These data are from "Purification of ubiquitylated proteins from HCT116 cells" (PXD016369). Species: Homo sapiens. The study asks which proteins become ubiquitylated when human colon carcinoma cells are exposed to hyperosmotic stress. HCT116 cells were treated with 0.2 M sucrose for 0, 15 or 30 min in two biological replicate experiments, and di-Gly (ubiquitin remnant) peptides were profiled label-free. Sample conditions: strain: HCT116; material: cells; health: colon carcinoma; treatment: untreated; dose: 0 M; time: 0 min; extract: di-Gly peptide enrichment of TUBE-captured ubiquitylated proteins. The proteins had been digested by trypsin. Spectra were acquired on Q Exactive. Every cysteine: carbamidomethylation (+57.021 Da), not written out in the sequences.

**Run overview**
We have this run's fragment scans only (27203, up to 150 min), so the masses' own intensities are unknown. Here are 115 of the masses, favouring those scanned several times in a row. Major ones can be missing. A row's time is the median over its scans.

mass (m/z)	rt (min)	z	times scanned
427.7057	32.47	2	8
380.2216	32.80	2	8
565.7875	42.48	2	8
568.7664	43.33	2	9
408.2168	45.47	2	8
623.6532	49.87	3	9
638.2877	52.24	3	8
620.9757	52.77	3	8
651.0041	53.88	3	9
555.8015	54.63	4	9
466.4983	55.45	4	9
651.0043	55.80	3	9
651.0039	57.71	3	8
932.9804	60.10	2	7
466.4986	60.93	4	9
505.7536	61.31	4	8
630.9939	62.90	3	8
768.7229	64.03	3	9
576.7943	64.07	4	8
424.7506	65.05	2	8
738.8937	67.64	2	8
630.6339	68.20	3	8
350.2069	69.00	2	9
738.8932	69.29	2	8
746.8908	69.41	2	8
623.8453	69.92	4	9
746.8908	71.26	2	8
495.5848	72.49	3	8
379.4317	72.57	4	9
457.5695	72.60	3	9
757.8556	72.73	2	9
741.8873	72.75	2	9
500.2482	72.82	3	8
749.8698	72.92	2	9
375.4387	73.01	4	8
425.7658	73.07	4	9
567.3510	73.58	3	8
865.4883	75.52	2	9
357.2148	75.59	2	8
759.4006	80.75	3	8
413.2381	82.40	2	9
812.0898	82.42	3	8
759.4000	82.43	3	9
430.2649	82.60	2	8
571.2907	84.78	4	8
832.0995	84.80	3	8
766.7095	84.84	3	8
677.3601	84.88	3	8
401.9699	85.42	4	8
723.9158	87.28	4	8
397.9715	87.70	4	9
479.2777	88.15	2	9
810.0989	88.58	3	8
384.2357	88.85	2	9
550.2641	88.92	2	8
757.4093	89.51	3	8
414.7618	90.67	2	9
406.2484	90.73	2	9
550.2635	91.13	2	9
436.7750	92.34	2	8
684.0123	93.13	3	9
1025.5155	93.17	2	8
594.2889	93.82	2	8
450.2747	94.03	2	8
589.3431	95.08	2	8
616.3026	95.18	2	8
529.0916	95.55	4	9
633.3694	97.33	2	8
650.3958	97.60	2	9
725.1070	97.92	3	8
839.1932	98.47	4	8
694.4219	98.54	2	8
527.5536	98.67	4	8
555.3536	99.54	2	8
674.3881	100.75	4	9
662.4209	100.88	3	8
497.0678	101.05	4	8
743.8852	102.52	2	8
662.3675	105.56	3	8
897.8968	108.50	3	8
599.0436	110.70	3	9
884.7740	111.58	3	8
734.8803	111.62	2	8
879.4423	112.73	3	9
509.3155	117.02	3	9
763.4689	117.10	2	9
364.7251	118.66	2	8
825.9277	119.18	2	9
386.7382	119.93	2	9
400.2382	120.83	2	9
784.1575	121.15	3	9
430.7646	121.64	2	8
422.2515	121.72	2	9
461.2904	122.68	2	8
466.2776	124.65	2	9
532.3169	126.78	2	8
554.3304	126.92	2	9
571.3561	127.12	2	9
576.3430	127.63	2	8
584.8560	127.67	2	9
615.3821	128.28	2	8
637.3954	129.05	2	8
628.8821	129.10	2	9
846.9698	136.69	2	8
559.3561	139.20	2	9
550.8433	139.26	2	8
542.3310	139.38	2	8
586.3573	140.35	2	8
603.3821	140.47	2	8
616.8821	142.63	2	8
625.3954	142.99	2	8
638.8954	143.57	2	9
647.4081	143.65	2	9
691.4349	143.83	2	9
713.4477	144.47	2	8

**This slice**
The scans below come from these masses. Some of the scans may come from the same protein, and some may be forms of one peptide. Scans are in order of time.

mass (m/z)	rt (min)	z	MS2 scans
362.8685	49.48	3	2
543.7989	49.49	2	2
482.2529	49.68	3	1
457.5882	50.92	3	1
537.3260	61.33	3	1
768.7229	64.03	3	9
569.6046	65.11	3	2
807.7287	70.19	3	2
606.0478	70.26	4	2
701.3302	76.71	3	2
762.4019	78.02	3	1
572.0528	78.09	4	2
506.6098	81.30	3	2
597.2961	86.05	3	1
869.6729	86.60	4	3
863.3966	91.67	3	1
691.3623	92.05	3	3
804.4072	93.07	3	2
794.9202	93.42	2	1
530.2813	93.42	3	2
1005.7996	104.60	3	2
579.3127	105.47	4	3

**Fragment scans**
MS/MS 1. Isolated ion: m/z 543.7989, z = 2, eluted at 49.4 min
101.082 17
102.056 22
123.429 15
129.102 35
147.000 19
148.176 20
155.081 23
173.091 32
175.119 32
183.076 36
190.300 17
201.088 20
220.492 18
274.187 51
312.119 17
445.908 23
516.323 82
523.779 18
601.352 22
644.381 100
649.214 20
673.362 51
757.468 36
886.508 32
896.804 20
Match: EAELQK[GG]VR
Reliability: 99%
Identified fragments:
  102.06 a1
  173.09 a2
  175.12 y1
  183.08 b2-H2O
  201.09 b2
  274.19 y2
  312.12 b3-H2O
  516.32 y3
  644.38 y4
  757.47 y5
  886.51 y6

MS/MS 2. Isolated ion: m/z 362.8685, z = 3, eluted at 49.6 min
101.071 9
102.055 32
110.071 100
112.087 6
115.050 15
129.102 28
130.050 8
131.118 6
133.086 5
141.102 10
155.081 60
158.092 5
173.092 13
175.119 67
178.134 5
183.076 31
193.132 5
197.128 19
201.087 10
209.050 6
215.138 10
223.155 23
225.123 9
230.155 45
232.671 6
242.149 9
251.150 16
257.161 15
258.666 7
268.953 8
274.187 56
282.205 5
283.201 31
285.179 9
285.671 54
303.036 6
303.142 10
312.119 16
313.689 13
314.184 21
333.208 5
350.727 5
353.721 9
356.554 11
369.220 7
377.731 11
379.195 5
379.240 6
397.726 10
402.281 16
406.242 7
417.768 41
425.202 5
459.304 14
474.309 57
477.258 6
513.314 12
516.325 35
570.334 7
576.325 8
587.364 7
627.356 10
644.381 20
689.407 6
Same neutral mass as scan 1, at another charge and at about the same time. Shared peaks include scan 1's b2, y1, y2, y3 and y4.
Match: EAELQK[GG]VR
Reliability: 99%
Identified fragments:
  101.07 Imm-Q
  102.06 a1
  112.09 Imm-R-NH3
  158.09 y1-NH3
  173.09 a2
  175.12 y1
  183.08 b2-H2O
  201.09 b2
  257.16 y2-NH3
  258.67 y3++
  274.19 y2
  312.12 b3-H2O
  314.18 y4-NH3++
  379.24 y5++
  425.20 b4-H2O
  516.33 y3
  627.36 y4-NH3
  644.38 y4

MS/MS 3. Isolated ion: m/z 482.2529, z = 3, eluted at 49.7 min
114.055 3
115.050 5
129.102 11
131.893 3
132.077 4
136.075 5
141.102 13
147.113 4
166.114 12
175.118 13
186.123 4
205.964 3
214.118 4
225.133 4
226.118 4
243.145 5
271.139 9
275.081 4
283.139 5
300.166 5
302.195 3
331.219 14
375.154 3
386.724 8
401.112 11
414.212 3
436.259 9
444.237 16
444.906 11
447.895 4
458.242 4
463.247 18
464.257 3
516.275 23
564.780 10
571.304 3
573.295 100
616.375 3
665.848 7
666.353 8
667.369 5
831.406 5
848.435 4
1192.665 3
Match: GK[GG]NCVAIAADRR
Reliability: 99%
Identified fragments:
  166.11 y2++
  175.12 y1
  275.08 int(NC)
  283.14 b2-NH3
  300.17 b2
  331.22 y2
  386.72 y7++
  414.21 b3
  436.26 y8++
  463.25 y11+++
  516.28 y9++
  564.78 y10-NH3++
  573.30 y10++

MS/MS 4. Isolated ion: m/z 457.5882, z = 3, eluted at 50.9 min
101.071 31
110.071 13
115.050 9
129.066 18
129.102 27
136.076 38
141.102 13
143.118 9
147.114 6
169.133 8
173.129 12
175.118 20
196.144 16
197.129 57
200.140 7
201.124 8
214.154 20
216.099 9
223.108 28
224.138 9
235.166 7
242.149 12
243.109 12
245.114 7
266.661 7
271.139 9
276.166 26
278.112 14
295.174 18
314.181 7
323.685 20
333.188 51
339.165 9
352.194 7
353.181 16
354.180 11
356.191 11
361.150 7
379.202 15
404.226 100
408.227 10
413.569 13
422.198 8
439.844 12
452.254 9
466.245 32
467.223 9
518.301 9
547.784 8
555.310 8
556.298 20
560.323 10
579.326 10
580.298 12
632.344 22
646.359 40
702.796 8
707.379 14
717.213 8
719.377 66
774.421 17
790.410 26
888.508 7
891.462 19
Match: QIQNLQK[GG]AGTR
Reliability: 99%
Identified fragments:
  101.07 a1
  129.07 int(AG)
  175.12 y1
  214.15 a2
  224.14 b2-H2O
  242.15 b2
  243.11 int(QN)
  276.17 y2
  314.18 int(K[GG]A)
  323.69 y5++
  333.19 y3
  352.19 b3-H2O
  353.18 b3-NH3
  356.19 int(IQN)
  379.20 y6-NH3++
  404.23 y4
  466.25 b4-H2O
  467.22 b4-NH3
  556.30 y9-H2O++
  579.33 b5-H2O
  646.36 y5
  707.38 b6-H2O
  774.42 y6

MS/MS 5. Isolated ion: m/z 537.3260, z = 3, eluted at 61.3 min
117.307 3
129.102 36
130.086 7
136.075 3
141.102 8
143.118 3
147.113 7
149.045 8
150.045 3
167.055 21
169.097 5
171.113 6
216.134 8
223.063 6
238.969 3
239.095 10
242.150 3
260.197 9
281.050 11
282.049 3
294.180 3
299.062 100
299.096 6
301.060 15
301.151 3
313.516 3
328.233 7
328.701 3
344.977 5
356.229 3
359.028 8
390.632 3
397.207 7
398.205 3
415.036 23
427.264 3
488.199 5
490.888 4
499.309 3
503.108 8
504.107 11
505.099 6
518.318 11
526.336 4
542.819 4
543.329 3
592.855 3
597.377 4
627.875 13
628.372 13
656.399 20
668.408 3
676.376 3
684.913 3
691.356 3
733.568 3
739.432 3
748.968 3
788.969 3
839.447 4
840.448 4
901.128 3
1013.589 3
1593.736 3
Match: K[GG]IAVAAASKPAVEIK
Reliability: 99%
Identified fragments:
  129.10 y1-H2O
  130.09 y1-NH3
  147.11 y1
  260.20 y2
  328.23 a2
  328.70 y6++
  356.23 b2
  427.26 b3
  526.34 b4
  542.82 y11++
  597.38 b5
  627.88 y13++
  628.37 y13++ isotope
  656.40 y6
  668.41 b6
  739.43 b7
  1013.59 y10

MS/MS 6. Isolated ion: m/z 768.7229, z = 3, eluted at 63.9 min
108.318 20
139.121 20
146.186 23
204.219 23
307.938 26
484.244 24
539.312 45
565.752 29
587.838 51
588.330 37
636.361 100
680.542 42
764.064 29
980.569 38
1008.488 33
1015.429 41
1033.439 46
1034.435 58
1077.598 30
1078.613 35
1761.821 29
Match: TDSREDEISPPPPNPVVK[GG]GR
Reliability: 60%
Identified fragments:
  539.31 y9++
  565.75 b10++
  587.84 y10++
  636.36 y11++
  980.57 y8
  1015.43 b9-H2O
  1033.44 b9
  1034.44 b9 isotope
  1077.60 y9

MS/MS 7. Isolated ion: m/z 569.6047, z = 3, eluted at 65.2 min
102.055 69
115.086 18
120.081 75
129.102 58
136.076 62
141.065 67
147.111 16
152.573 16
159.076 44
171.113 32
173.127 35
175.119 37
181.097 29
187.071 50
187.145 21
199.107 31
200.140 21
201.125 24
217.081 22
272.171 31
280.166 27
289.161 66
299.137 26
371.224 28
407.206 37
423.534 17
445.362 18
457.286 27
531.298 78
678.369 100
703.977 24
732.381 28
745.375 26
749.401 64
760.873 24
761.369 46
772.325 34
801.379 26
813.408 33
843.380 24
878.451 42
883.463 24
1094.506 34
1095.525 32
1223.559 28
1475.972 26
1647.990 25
Match: ADPTVESEEAFK[GG]NR
Reliability: 99%
Identified fragments:
  102.06 Imm-E
  120.08 Imm-F
  159.08 a2
  175.12 y1
  187.07 b2
  289.16 y2
  531.30 y3
  678.37 y4
  732.38 y5-NH3
  749.40 y5
  760.87 y12++
  878.45 y6
  1094.51 y8
  1223.56 y9

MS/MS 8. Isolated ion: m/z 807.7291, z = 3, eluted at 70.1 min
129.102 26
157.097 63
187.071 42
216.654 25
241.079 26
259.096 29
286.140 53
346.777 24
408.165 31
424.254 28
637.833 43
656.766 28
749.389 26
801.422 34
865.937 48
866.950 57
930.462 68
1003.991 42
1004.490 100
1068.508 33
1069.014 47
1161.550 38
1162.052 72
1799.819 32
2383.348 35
Match: VGEEFEEQTVDGRPCK[GG]SLVK
Reliability: 85%
Alternative assignments: VGEEFEEQTVDGRPCKSLVK[GG] (5%)
Too few site-determining ions to place the modification firmly.
Identified fragments for the leading candidate:
  129.10 a2
  157.10 b2
  286.14 b3
  801.42 y13++
  865.94 y14++
  930.46 y15++
  1003.99 y16++
  1068.51 y17++
  1069.01 y17++ isotope
  1161.55 y19++
  1162.05 y19++ isotope

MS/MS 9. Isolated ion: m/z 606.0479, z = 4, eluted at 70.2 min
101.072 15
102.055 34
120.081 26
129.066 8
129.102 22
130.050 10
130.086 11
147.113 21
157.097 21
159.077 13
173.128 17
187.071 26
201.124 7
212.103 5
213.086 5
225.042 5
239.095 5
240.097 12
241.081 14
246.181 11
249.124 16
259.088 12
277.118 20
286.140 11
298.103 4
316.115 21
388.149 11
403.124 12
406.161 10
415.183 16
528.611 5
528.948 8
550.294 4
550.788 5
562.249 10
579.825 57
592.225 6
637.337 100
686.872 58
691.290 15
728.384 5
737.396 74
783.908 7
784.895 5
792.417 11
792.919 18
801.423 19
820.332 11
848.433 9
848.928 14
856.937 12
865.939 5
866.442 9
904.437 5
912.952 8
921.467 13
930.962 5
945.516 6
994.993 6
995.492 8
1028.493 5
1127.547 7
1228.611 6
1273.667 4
Same neutral mass as scan 8, at another charge and at about the same time. The peaks in common include scan 8's b2, b3, y13++ and y14++.
Match: VGEEFEEQTVDGRPCK[GG]SLVK
Reliability: 99%
Identified fragments:
  101.07 Imm-Q
  102.06 Imm-E
  120.08 Imm-F
  129.10 a2
  130.09 y1-NH3
  147.11 y1
  157.10 b2
  159.08 int(GE-CO)
  173.13 int(TV-CO)
  187.07 int(GE)
  201.12 int(TV)
  246.18 y2
  249.12 int(EF-CO)
  277.12 int(EF)
  286.14 b3
  298.10 int(GEE-H2O)
  316.12 int(GEE)
  388.15 int(EEF-H2O)
  406.16 int(EEF)
  415.18 b4
  562.25 b5
  579.83 y9++
  637.34 y10++
  686.87 y11++
  691.29 b6
  728.38 y12-H2O++
  737.40 y12++
  792.42 y13-H2O++
  792.92 y13-NH3++
  801.42 y13++
  820.33 b7
  856.94 y14-H2O++
  865.94 y14++
  866.44 y14++ isotope
  921.47 y15-H2O++
  945.52 y7
  994.99 y16-H2O++
  995.49 y16-NH3++
  1273.67 y10

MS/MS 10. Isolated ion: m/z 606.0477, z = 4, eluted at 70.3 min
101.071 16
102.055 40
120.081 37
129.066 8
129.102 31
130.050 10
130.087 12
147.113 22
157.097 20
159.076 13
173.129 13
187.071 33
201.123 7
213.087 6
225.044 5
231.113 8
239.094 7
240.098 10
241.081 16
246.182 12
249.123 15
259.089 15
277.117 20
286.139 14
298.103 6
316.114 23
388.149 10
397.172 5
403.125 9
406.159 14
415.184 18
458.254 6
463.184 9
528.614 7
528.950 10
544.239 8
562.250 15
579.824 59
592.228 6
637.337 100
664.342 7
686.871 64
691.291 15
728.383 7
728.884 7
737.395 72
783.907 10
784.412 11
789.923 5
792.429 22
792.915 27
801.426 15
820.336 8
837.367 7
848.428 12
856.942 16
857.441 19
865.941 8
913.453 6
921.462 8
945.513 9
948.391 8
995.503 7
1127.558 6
The same precursor as scan 9 and at about the same time. The peaks in common include scan 9's y2, y7, y9++, y10++, y11++, y12++, y13++ and y14++.
Match: VGEEFEEQTVDGRPCK[GG]SLVK
Reliability: 99%
Identified fragments:
  101.07 Imm-Q
  102.06 Imm-E
  120.08 Imm-F
  129.10 a2
  130.09 y1-NH3
  147.11 y1
  157.10 b2
  159.08 int(GE-CO)
  173.13 int(TV-CO)
  187.07 int(GE)
  201.12 int(TV)
  246.18 y2
  249.12 int(EF-CO)
  277.12 int(EF)
  286.14 b3
  298.10 int(GEE-H2O)
  316.11 int(GEE)
  388.15 int(EEF-H2O)
  397.17 b4-H2O
  406.16 int(EEF)
  415.18 b4
  458.25 y11+++
  463.18 int(GEEF)
  544.24 b5-H2O
  562.25 b5
  579.82 y9++
  637.34 y10++
  686.87 y11++
  691.29 b6
  728.38 y12-H2O++
  728.88 y12-NH3++
  737.40 y12++
  792.92 y13-NH3++
  801.43 y13++
  820.34 b7
  856.94 y14-H2O++
  857.44 y14-H2O++ isotope
  865.94 y14++
  921.46 y15-H2O++
  945.51 y7
  948.39 b8

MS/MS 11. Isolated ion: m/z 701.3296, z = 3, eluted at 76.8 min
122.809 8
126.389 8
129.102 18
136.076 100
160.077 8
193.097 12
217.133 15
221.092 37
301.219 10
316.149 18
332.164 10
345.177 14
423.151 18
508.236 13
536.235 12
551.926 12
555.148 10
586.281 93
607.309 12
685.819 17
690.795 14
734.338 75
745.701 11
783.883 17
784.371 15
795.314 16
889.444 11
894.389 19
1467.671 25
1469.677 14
Match: YGSDIVPFSK[GG]VDEEQM[Oxidation]K
Reliability: 90%
Identified fragments:
  129.10 y1-H2O
  136.08 Imm-Y
  193.10 a2
  221.09 b2
  316.15 int(SDI)
  423.15 b4
  508.24 a5
  536.24 b5
  586.28 int(K[GG]VDE)
  685.82 y10++
  734.34 y11++
  783.88 y12++
  795.31 y6
  894.39 y7
  1467.67 y11

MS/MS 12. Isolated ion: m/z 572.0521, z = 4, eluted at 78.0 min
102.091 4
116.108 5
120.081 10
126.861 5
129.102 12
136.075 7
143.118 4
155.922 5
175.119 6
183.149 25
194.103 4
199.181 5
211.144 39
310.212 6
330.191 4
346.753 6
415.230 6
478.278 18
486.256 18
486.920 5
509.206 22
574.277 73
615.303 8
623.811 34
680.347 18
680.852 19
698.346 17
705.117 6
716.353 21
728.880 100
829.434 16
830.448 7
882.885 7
Match: TK[GG]AEATIPLVPGRDEDFVGR
Reliability: 90%
Identified fragments:
  120.08 Imm-F
  175.12 y1
  183.15 int(IP-CO)
  211.14 int(IP)
  310.21 int(PLV)
  415.23 b3
  478.28 y4
  486.26 y13+++
  574.28 y10++
  615.30 b5
  623.81 y11++
  680.35 y12++
  680.85 y12++ isotope
  698.35 b6-H2O
  716.35 b6
  728.88 y13++
  829.43 b7

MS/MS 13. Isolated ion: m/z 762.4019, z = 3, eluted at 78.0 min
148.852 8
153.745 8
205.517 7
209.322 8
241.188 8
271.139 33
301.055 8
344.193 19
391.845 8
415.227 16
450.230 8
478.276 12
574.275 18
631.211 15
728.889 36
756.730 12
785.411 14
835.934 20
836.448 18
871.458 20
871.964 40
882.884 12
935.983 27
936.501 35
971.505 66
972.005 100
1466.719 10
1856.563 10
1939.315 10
The same neutral mass as scan 12, in a different charge state and at about the same time. Recurring here: scan 12's b3, y4, y10++ and y13++.
Match: TK[GG]AEATIPLVPGRDEDFVGR
Reliability: 90%
Identified fragments:
  344.19 b2
  415.23 b3
  478.28 y4
  574.28 y10++
  728.89 y13++
  756.73 prec-NH3+++
  785.41 y14++
  835.93 y15++
  871.46 y16++
  871.96 y16++ isotope
  935.98 y17++
  971.51 y18++
  972.01 y18++ isotope

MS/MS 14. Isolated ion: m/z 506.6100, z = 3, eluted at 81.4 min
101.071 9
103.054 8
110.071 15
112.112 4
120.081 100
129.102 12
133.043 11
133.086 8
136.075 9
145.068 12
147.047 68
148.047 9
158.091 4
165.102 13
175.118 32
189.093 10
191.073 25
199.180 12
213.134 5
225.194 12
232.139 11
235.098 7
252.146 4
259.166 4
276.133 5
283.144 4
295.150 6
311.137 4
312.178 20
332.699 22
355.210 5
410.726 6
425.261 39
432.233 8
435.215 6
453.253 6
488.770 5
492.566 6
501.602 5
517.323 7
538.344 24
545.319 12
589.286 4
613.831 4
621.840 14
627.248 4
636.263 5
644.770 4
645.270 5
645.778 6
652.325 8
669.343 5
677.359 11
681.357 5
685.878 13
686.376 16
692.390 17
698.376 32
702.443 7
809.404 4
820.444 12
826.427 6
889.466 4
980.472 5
Match: FQRLFQCLLHR
Reliability: 99%
Identified fragments:
  101.07 Imm-Q
  110.07 Imm-H
  120.08 Imm-F
  133.04 Imm-C(cam)
  158.09 y1-NH3
  175.12 y1
  213.13 y3++
  276.13 b2
  295.15 y2-NH3
  312.18 y2
  410.73 b6++
  425.26 y3
  432.23 b3
  517.32 a4
  538.34 y4
  545.32 b4
  621.84 y9++
  677.36 y10-NH3++
  681.36 y5-NH3
  685.88 y10++
  686.38 y10++ isotope
  692.39 b5
  698.38 y5
  809.40 y6-NH3
  820.44 b6
  826.43 y6
  980.47 b7

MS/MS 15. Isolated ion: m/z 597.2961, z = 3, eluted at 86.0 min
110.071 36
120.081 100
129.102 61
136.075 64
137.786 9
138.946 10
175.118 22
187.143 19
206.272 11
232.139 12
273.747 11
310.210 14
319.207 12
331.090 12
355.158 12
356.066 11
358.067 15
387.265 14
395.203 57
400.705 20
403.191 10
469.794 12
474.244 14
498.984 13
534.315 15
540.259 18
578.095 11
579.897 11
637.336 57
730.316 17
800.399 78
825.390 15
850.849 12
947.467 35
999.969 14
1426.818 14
Match: EKDLEDLFYK[GG]YGR
Reliability: 99%
Identified fragments:
  120.08 Imm-F
  136.08 Imm-Y
  175.12 y1
  232.14 y2
  355.16 b3-H2O
  395.20 y3
  400.71 y5++
  474.24 y6++
  637.34 y4
  730.32 b6
  800.40 y5
  825.39 b7-H2O
  947.47 y6

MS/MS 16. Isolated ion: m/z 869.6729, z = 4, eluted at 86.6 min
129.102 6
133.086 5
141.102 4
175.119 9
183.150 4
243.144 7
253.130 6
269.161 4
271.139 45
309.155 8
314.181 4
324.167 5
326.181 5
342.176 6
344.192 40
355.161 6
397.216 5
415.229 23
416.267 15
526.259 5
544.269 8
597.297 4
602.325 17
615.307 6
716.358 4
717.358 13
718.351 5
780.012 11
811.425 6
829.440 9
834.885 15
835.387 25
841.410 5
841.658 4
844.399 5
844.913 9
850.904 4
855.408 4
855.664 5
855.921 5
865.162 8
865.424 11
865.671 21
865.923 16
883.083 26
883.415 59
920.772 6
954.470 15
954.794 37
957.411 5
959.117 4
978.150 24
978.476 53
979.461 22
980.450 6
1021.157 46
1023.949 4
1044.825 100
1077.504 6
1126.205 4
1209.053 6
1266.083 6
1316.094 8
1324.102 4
Compared with scan 13, the neutral mass is about 1190.48 Da heavier. The peaks in common include scan 13's b2 and b3. Shifted by that mass, divided by the ion's charge: scan 13's y13++ to 1324.10 (y23++ here).
Match: TK[GG]AEATIPLVPGRDEDFVGRDDFDDADQLR
Reliability: 90%
Identified fragments:
  175.12 y1
  314.18 int(K[GG]A)
  326.18 b2-H2O
  344.19 b2
  397.22 b3-H2O
  415.23 b3
  416.27 y3
  526.26 b4-H2O
  544.27 b4
  597.30 b5-H2O
  602.33 y5
  615.31 b5
  716.36 b6
  717.36 y6
  780.01 y20+++
  811.43 b7-H2O
  829.44 b7
  834.89 y14++
  835.39 y14++ isotope
  865.16 prec-H2O++++
  865.42 prec-NH3++++
  865.67 prec-NH3++++ isotope
  865.92 prec-NH3++++ 2nd isotope
  883.08 y23+++
  883.42 y23+++ isotope
  920.77 y24+++
  954.47 y25+++
  978.15 y26+++
  979.46 y8
  1021.16 y27+++
  1044.83 y28+++
  1324.10 y23++

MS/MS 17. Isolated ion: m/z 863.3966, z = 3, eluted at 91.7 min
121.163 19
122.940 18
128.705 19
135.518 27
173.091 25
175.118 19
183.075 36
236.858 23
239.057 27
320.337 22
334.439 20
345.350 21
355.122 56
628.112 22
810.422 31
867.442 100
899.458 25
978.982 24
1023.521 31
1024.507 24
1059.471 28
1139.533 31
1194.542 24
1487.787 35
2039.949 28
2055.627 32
Match: EAGDVCYADVQK[GG]DGVGMVEYLR
Reliability: 90%
Identified fragments:
  173.09 a2
  175.12 y1
  183.08 b2-H2O
  355.12 b4-H2O
  810.42 y6
  867.44 y7
  978.98 y16++
  1023.52 y9
  1194.54 y20++

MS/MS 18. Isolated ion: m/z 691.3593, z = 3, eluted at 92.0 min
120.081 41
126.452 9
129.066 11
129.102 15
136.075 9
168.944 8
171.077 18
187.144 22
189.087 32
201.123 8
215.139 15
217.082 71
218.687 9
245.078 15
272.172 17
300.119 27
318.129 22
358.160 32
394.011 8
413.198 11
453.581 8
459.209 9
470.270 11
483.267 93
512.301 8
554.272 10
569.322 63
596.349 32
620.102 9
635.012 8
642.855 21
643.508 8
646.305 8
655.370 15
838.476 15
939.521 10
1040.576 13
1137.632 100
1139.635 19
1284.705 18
Match: TDTLEDLFPTTK[GG]IPNPR
Reliability: 99%
Identified fragments:
  120.08 Imm-F
  187.14 int(TL-CO)
  189.09 a2
  215.14 int(TL)
  217.08 b2
  245.08 int(ED)
  272.17 y2
  300.12 b3-H2O
  318.13 b3
  358.16 int(LED)
  413.20 b4-H2O
  459.21 int(DTLE)
  470.27 y7++
  483.27 y4
  569.32 y9++
  596.35 y5
  642.86 y10++
  838.48 y6
  939.52 y7
  1040.58 y8
  1137.63 y9
  1284.71 y10

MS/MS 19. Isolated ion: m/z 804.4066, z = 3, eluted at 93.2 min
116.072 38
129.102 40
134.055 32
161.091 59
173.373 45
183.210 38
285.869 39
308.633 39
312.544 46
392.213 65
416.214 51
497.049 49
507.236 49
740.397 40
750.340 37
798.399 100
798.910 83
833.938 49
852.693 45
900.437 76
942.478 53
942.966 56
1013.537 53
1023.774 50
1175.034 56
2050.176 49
Match: TSGGLLSEAPNEK[GG]LFFVDTGSK
Reliability: 90%
Identified fragments:
  129.10 y1-H2O
  161.09 a2
  392.21 y4
  416.21 b5
  507.24 y5
  798.40 y13++
  833.94 y14++
  900.44 y8
  1013.54 y9

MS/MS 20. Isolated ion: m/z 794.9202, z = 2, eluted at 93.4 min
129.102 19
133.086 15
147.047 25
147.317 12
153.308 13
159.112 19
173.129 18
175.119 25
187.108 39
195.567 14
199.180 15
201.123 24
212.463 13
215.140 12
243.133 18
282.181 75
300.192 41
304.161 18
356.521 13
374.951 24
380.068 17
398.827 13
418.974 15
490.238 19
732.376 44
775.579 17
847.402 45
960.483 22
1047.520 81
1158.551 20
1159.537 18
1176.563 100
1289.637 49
Match: VSILESLDK[GG]WER
Reliability: 99%
Identified fragments:
  159.11 a2
  173.13 int(SI-CO)
  175.12 y1
  187.11 b2
  201.12 int(SI)
  215.14 int(LE-CO)
  243.13 int(LE)
  282.18 b3-H2O
  300.19 b3
  304.16 y2
  490.24 y3
  732.38 y4
  847.40 y5
  960.48 y6
  1047.52 y7
  1158.55 y8-H2O
  1159.54 y8-NH3
  1176.56 y8
  1289.64 y9

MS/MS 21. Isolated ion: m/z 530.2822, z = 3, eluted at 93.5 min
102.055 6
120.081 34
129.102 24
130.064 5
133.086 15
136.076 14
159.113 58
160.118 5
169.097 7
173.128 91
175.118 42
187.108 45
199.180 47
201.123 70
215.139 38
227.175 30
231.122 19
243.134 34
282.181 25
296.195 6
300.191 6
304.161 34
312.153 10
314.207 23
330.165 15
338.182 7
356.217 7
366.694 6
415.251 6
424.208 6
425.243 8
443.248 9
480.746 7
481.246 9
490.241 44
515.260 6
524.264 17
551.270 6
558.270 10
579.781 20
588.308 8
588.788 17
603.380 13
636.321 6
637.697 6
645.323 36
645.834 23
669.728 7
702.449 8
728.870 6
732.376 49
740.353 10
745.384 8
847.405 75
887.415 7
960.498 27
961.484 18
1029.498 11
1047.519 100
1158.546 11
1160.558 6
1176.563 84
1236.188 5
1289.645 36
The same neutral mass as scan 20, in a different charge state and at about the same time. Recurring here: scan 20's y2, y3, y4, y5, y6, y7, y8 and y9.
Match: VSILESLDK[GG]WER
Reliability: 99%
Identified fragments:
  102.06 Imm-E
  159.11 a2
  160.12 a2 isotope
  169.10 b2-H2O
  173.13 int(SI-CO)
  175.12 y1
  187.11 b2
  199.18 int(IL-CO)
  201.12 int(SI)
  215.14 int(LE-CO)
  227.18 int(IL)
  243.13 int(LE)
  282.18 b3-H2O
  296.20 int(SIL-H2O)
  300.19 b3
  304.16 y2
  312.15 int(LES-H2O)
  314.21 int(SIL)
  330.17 int(LES)
  356.22 int(ILE)
  366.69 y4++
  424.21 y5++
  443.25 int(SILE)
  480.75 y6++
  490.24 y3
  515.26 y7-H2O++
  524.26 y7++
  558.27 int(K[GG]WE)
  579.78 y8-H2O++
  588.79 y8++
  636.32 y9-H2O++
  645.32 y9++
  732.38 y4
  745.38 y11++
  847.41 y5
  960.50 y6
  1047.52 y7
  1158.55 y8-H2O
  1176.56 y8
  1289.65 y9

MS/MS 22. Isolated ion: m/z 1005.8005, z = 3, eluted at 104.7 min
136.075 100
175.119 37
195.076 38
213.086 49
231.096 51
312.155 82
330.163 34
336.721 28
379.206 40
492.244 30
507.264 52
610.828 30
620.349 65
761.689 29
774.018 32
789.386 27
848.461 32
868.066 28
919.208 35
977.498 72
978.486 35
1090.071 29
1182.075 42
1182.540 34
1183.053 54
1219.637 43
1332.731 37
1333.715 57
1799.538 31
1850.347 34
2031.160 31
Match: ETVYCLNDDDETEVLK[GG]EDIIQGFR
Reliability: 90%
Identified fragments:
  136.08 Imm-Y
  175.12 y1
  213.09 b2-H2O
  231.10 b2
  312.16 b3-H2O
  330.16 b3
  379.21 y3
  507.26 y4
  620.35 y5
  848.46 y7
  977.50 y8
  1182.08 y19++
  1219.64 y9
  1332.73 y10

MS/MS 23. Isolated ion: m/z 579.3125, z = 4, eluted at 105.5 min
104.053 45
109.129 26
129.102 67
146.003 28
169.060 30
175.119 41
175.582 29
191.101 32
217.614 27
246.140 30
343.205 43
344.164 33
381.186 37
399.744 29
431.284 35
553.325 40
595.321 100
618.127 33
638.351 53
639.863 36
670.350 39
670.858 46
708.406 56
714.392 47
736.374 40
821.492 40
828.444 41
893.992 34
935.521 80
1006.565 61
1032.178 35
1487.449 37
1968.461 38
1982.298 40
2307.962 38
Match: QIKPYTLMSM[Oxidation]VANLLYEKR
Reliability: 80%
Alternative assignments: QIKPYTLM[Oxidation]SMVANLLYEKR (10%)
Too few site-determining ions to place the modification firmly.
Identified fragments for the leading candidate:
  104.05 Imm-M
  175.12 y1
  553.33 y9++
  595.32 y4
  670.35 y11++
  708.41 y5
  714.39 b6-NH3
  821.49 y6
  935.52 y7
  1006.57 y8

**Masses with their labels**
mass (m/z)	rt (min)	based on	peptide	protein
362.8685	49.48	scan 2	EAELQK[GG]VR	EIF3A
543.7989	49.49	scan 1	EAELQK[GG]VR	EIF3A
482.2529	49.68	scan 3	GK[GG]NCVAIAADRR	PSMB3
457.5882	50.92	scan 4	QIQNLQK[GG]AGTR	PRKAR1A
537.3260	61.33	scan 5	K[GG]IAVAAASKPAVEIK	CRABP2
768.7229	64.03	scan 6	TDSREDEISPPPPNPVVK[GG]GR (uncertain)	PRKAR1A, if the peptide is right
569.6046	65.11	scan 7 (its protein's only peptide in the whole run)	ADPTVESEEAFK[GG]NR	MORF4L2 (rests on one peptide)
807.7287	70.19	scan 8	VGEEFEEQTVDGRPCK[GG]SLVK (site uncertain)	CRABP2
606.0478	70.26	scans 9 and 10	VGEEFEEQTVDGRPCK[GG]SLVK	CRABP2
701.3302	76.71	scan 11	YGSDIVPFSK[GG]VDEEQM[Oxidation]K	XRCC5
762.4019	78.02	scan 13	TK[GG]AEATIPLVPGRDEDFVGR	NDFIP1
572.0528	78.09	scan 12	TK[GG]AEATIPLVPGRDEDFVGR	NDFIP1
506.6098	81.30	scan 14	FQRLFQCLLHR	XRCC5
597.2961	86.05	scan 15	EKDLEDLFYK[GG]YGR	SRSF9
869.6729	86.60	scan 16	TK[GG]AEATIPLVPGRDEDFVGRDDFDDADQLR	NDFIP1
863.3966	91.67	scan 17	EAGDVCYADVQK[GG]DGVGMVEYLR	SRSF9
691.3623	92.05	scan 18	TDTLEDLFPTTK[GG]IPNPR	XRCC5
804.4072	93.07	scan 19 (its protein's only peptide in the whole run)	TSGGLLSEAPNEK[GG]LFFVDTGSK	NOP53 (rests on one peptide)
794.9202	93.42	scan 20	VSILESLDK[GG]WER	PRKAR1A
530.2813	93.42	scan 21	VSILESLDK[GG]WER	PRKAR1A
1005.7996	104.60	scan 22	ETVYCLNDDDETEVLK[GG]EDIIQGFR	XRCC5
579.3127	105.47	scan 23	QIKPYTLMSM[Oxidation]VANLLYEKR (site uncertain)	PSMB3

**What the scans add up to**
- Scans 3 and 23: 2 peptides of Proteasome subunit beta type-3 (PSMB3, P49720). These scans cover residues 16-27 and 81-99 of its 205 residues.
- Scans 4, 20 and 21: 2 peptides of cAMP-dependent protein kinase type I-alpha regulatory subunit (PRKAR1A, P10644). These scans cover residues 64-74 and 253-264 of its 381 residues. Scan 6 may belong here too.
- Scans 5, 8, 9 and 10: 2 peptides of Cellular retinoic acid-binding protein 2 (CRABP2, P29373). These scans cover residues 31-45 and 68-87 of its 138 residues.
- Scans 11, 14, 18 and 22: 4 peptides of X-ray repair cross-complementing protein 5 (XRCC5, P13010). These scans cover residues 292-332 and 470-497 of its 732 residues.
- Scans 12, 13 and 16: 2 peptides of NEDD4 family-interacting protein 1 (NDFIP1, Q9BT67). These scans cover residues 82-111 of its 221 residues.
- Scans 15 and 17: 2 peptides of Serine/arginine-rich splicing factor 9 (SRSF9, Q13242). These scans cover residues 27-39 and 133-154 of its 221 residues.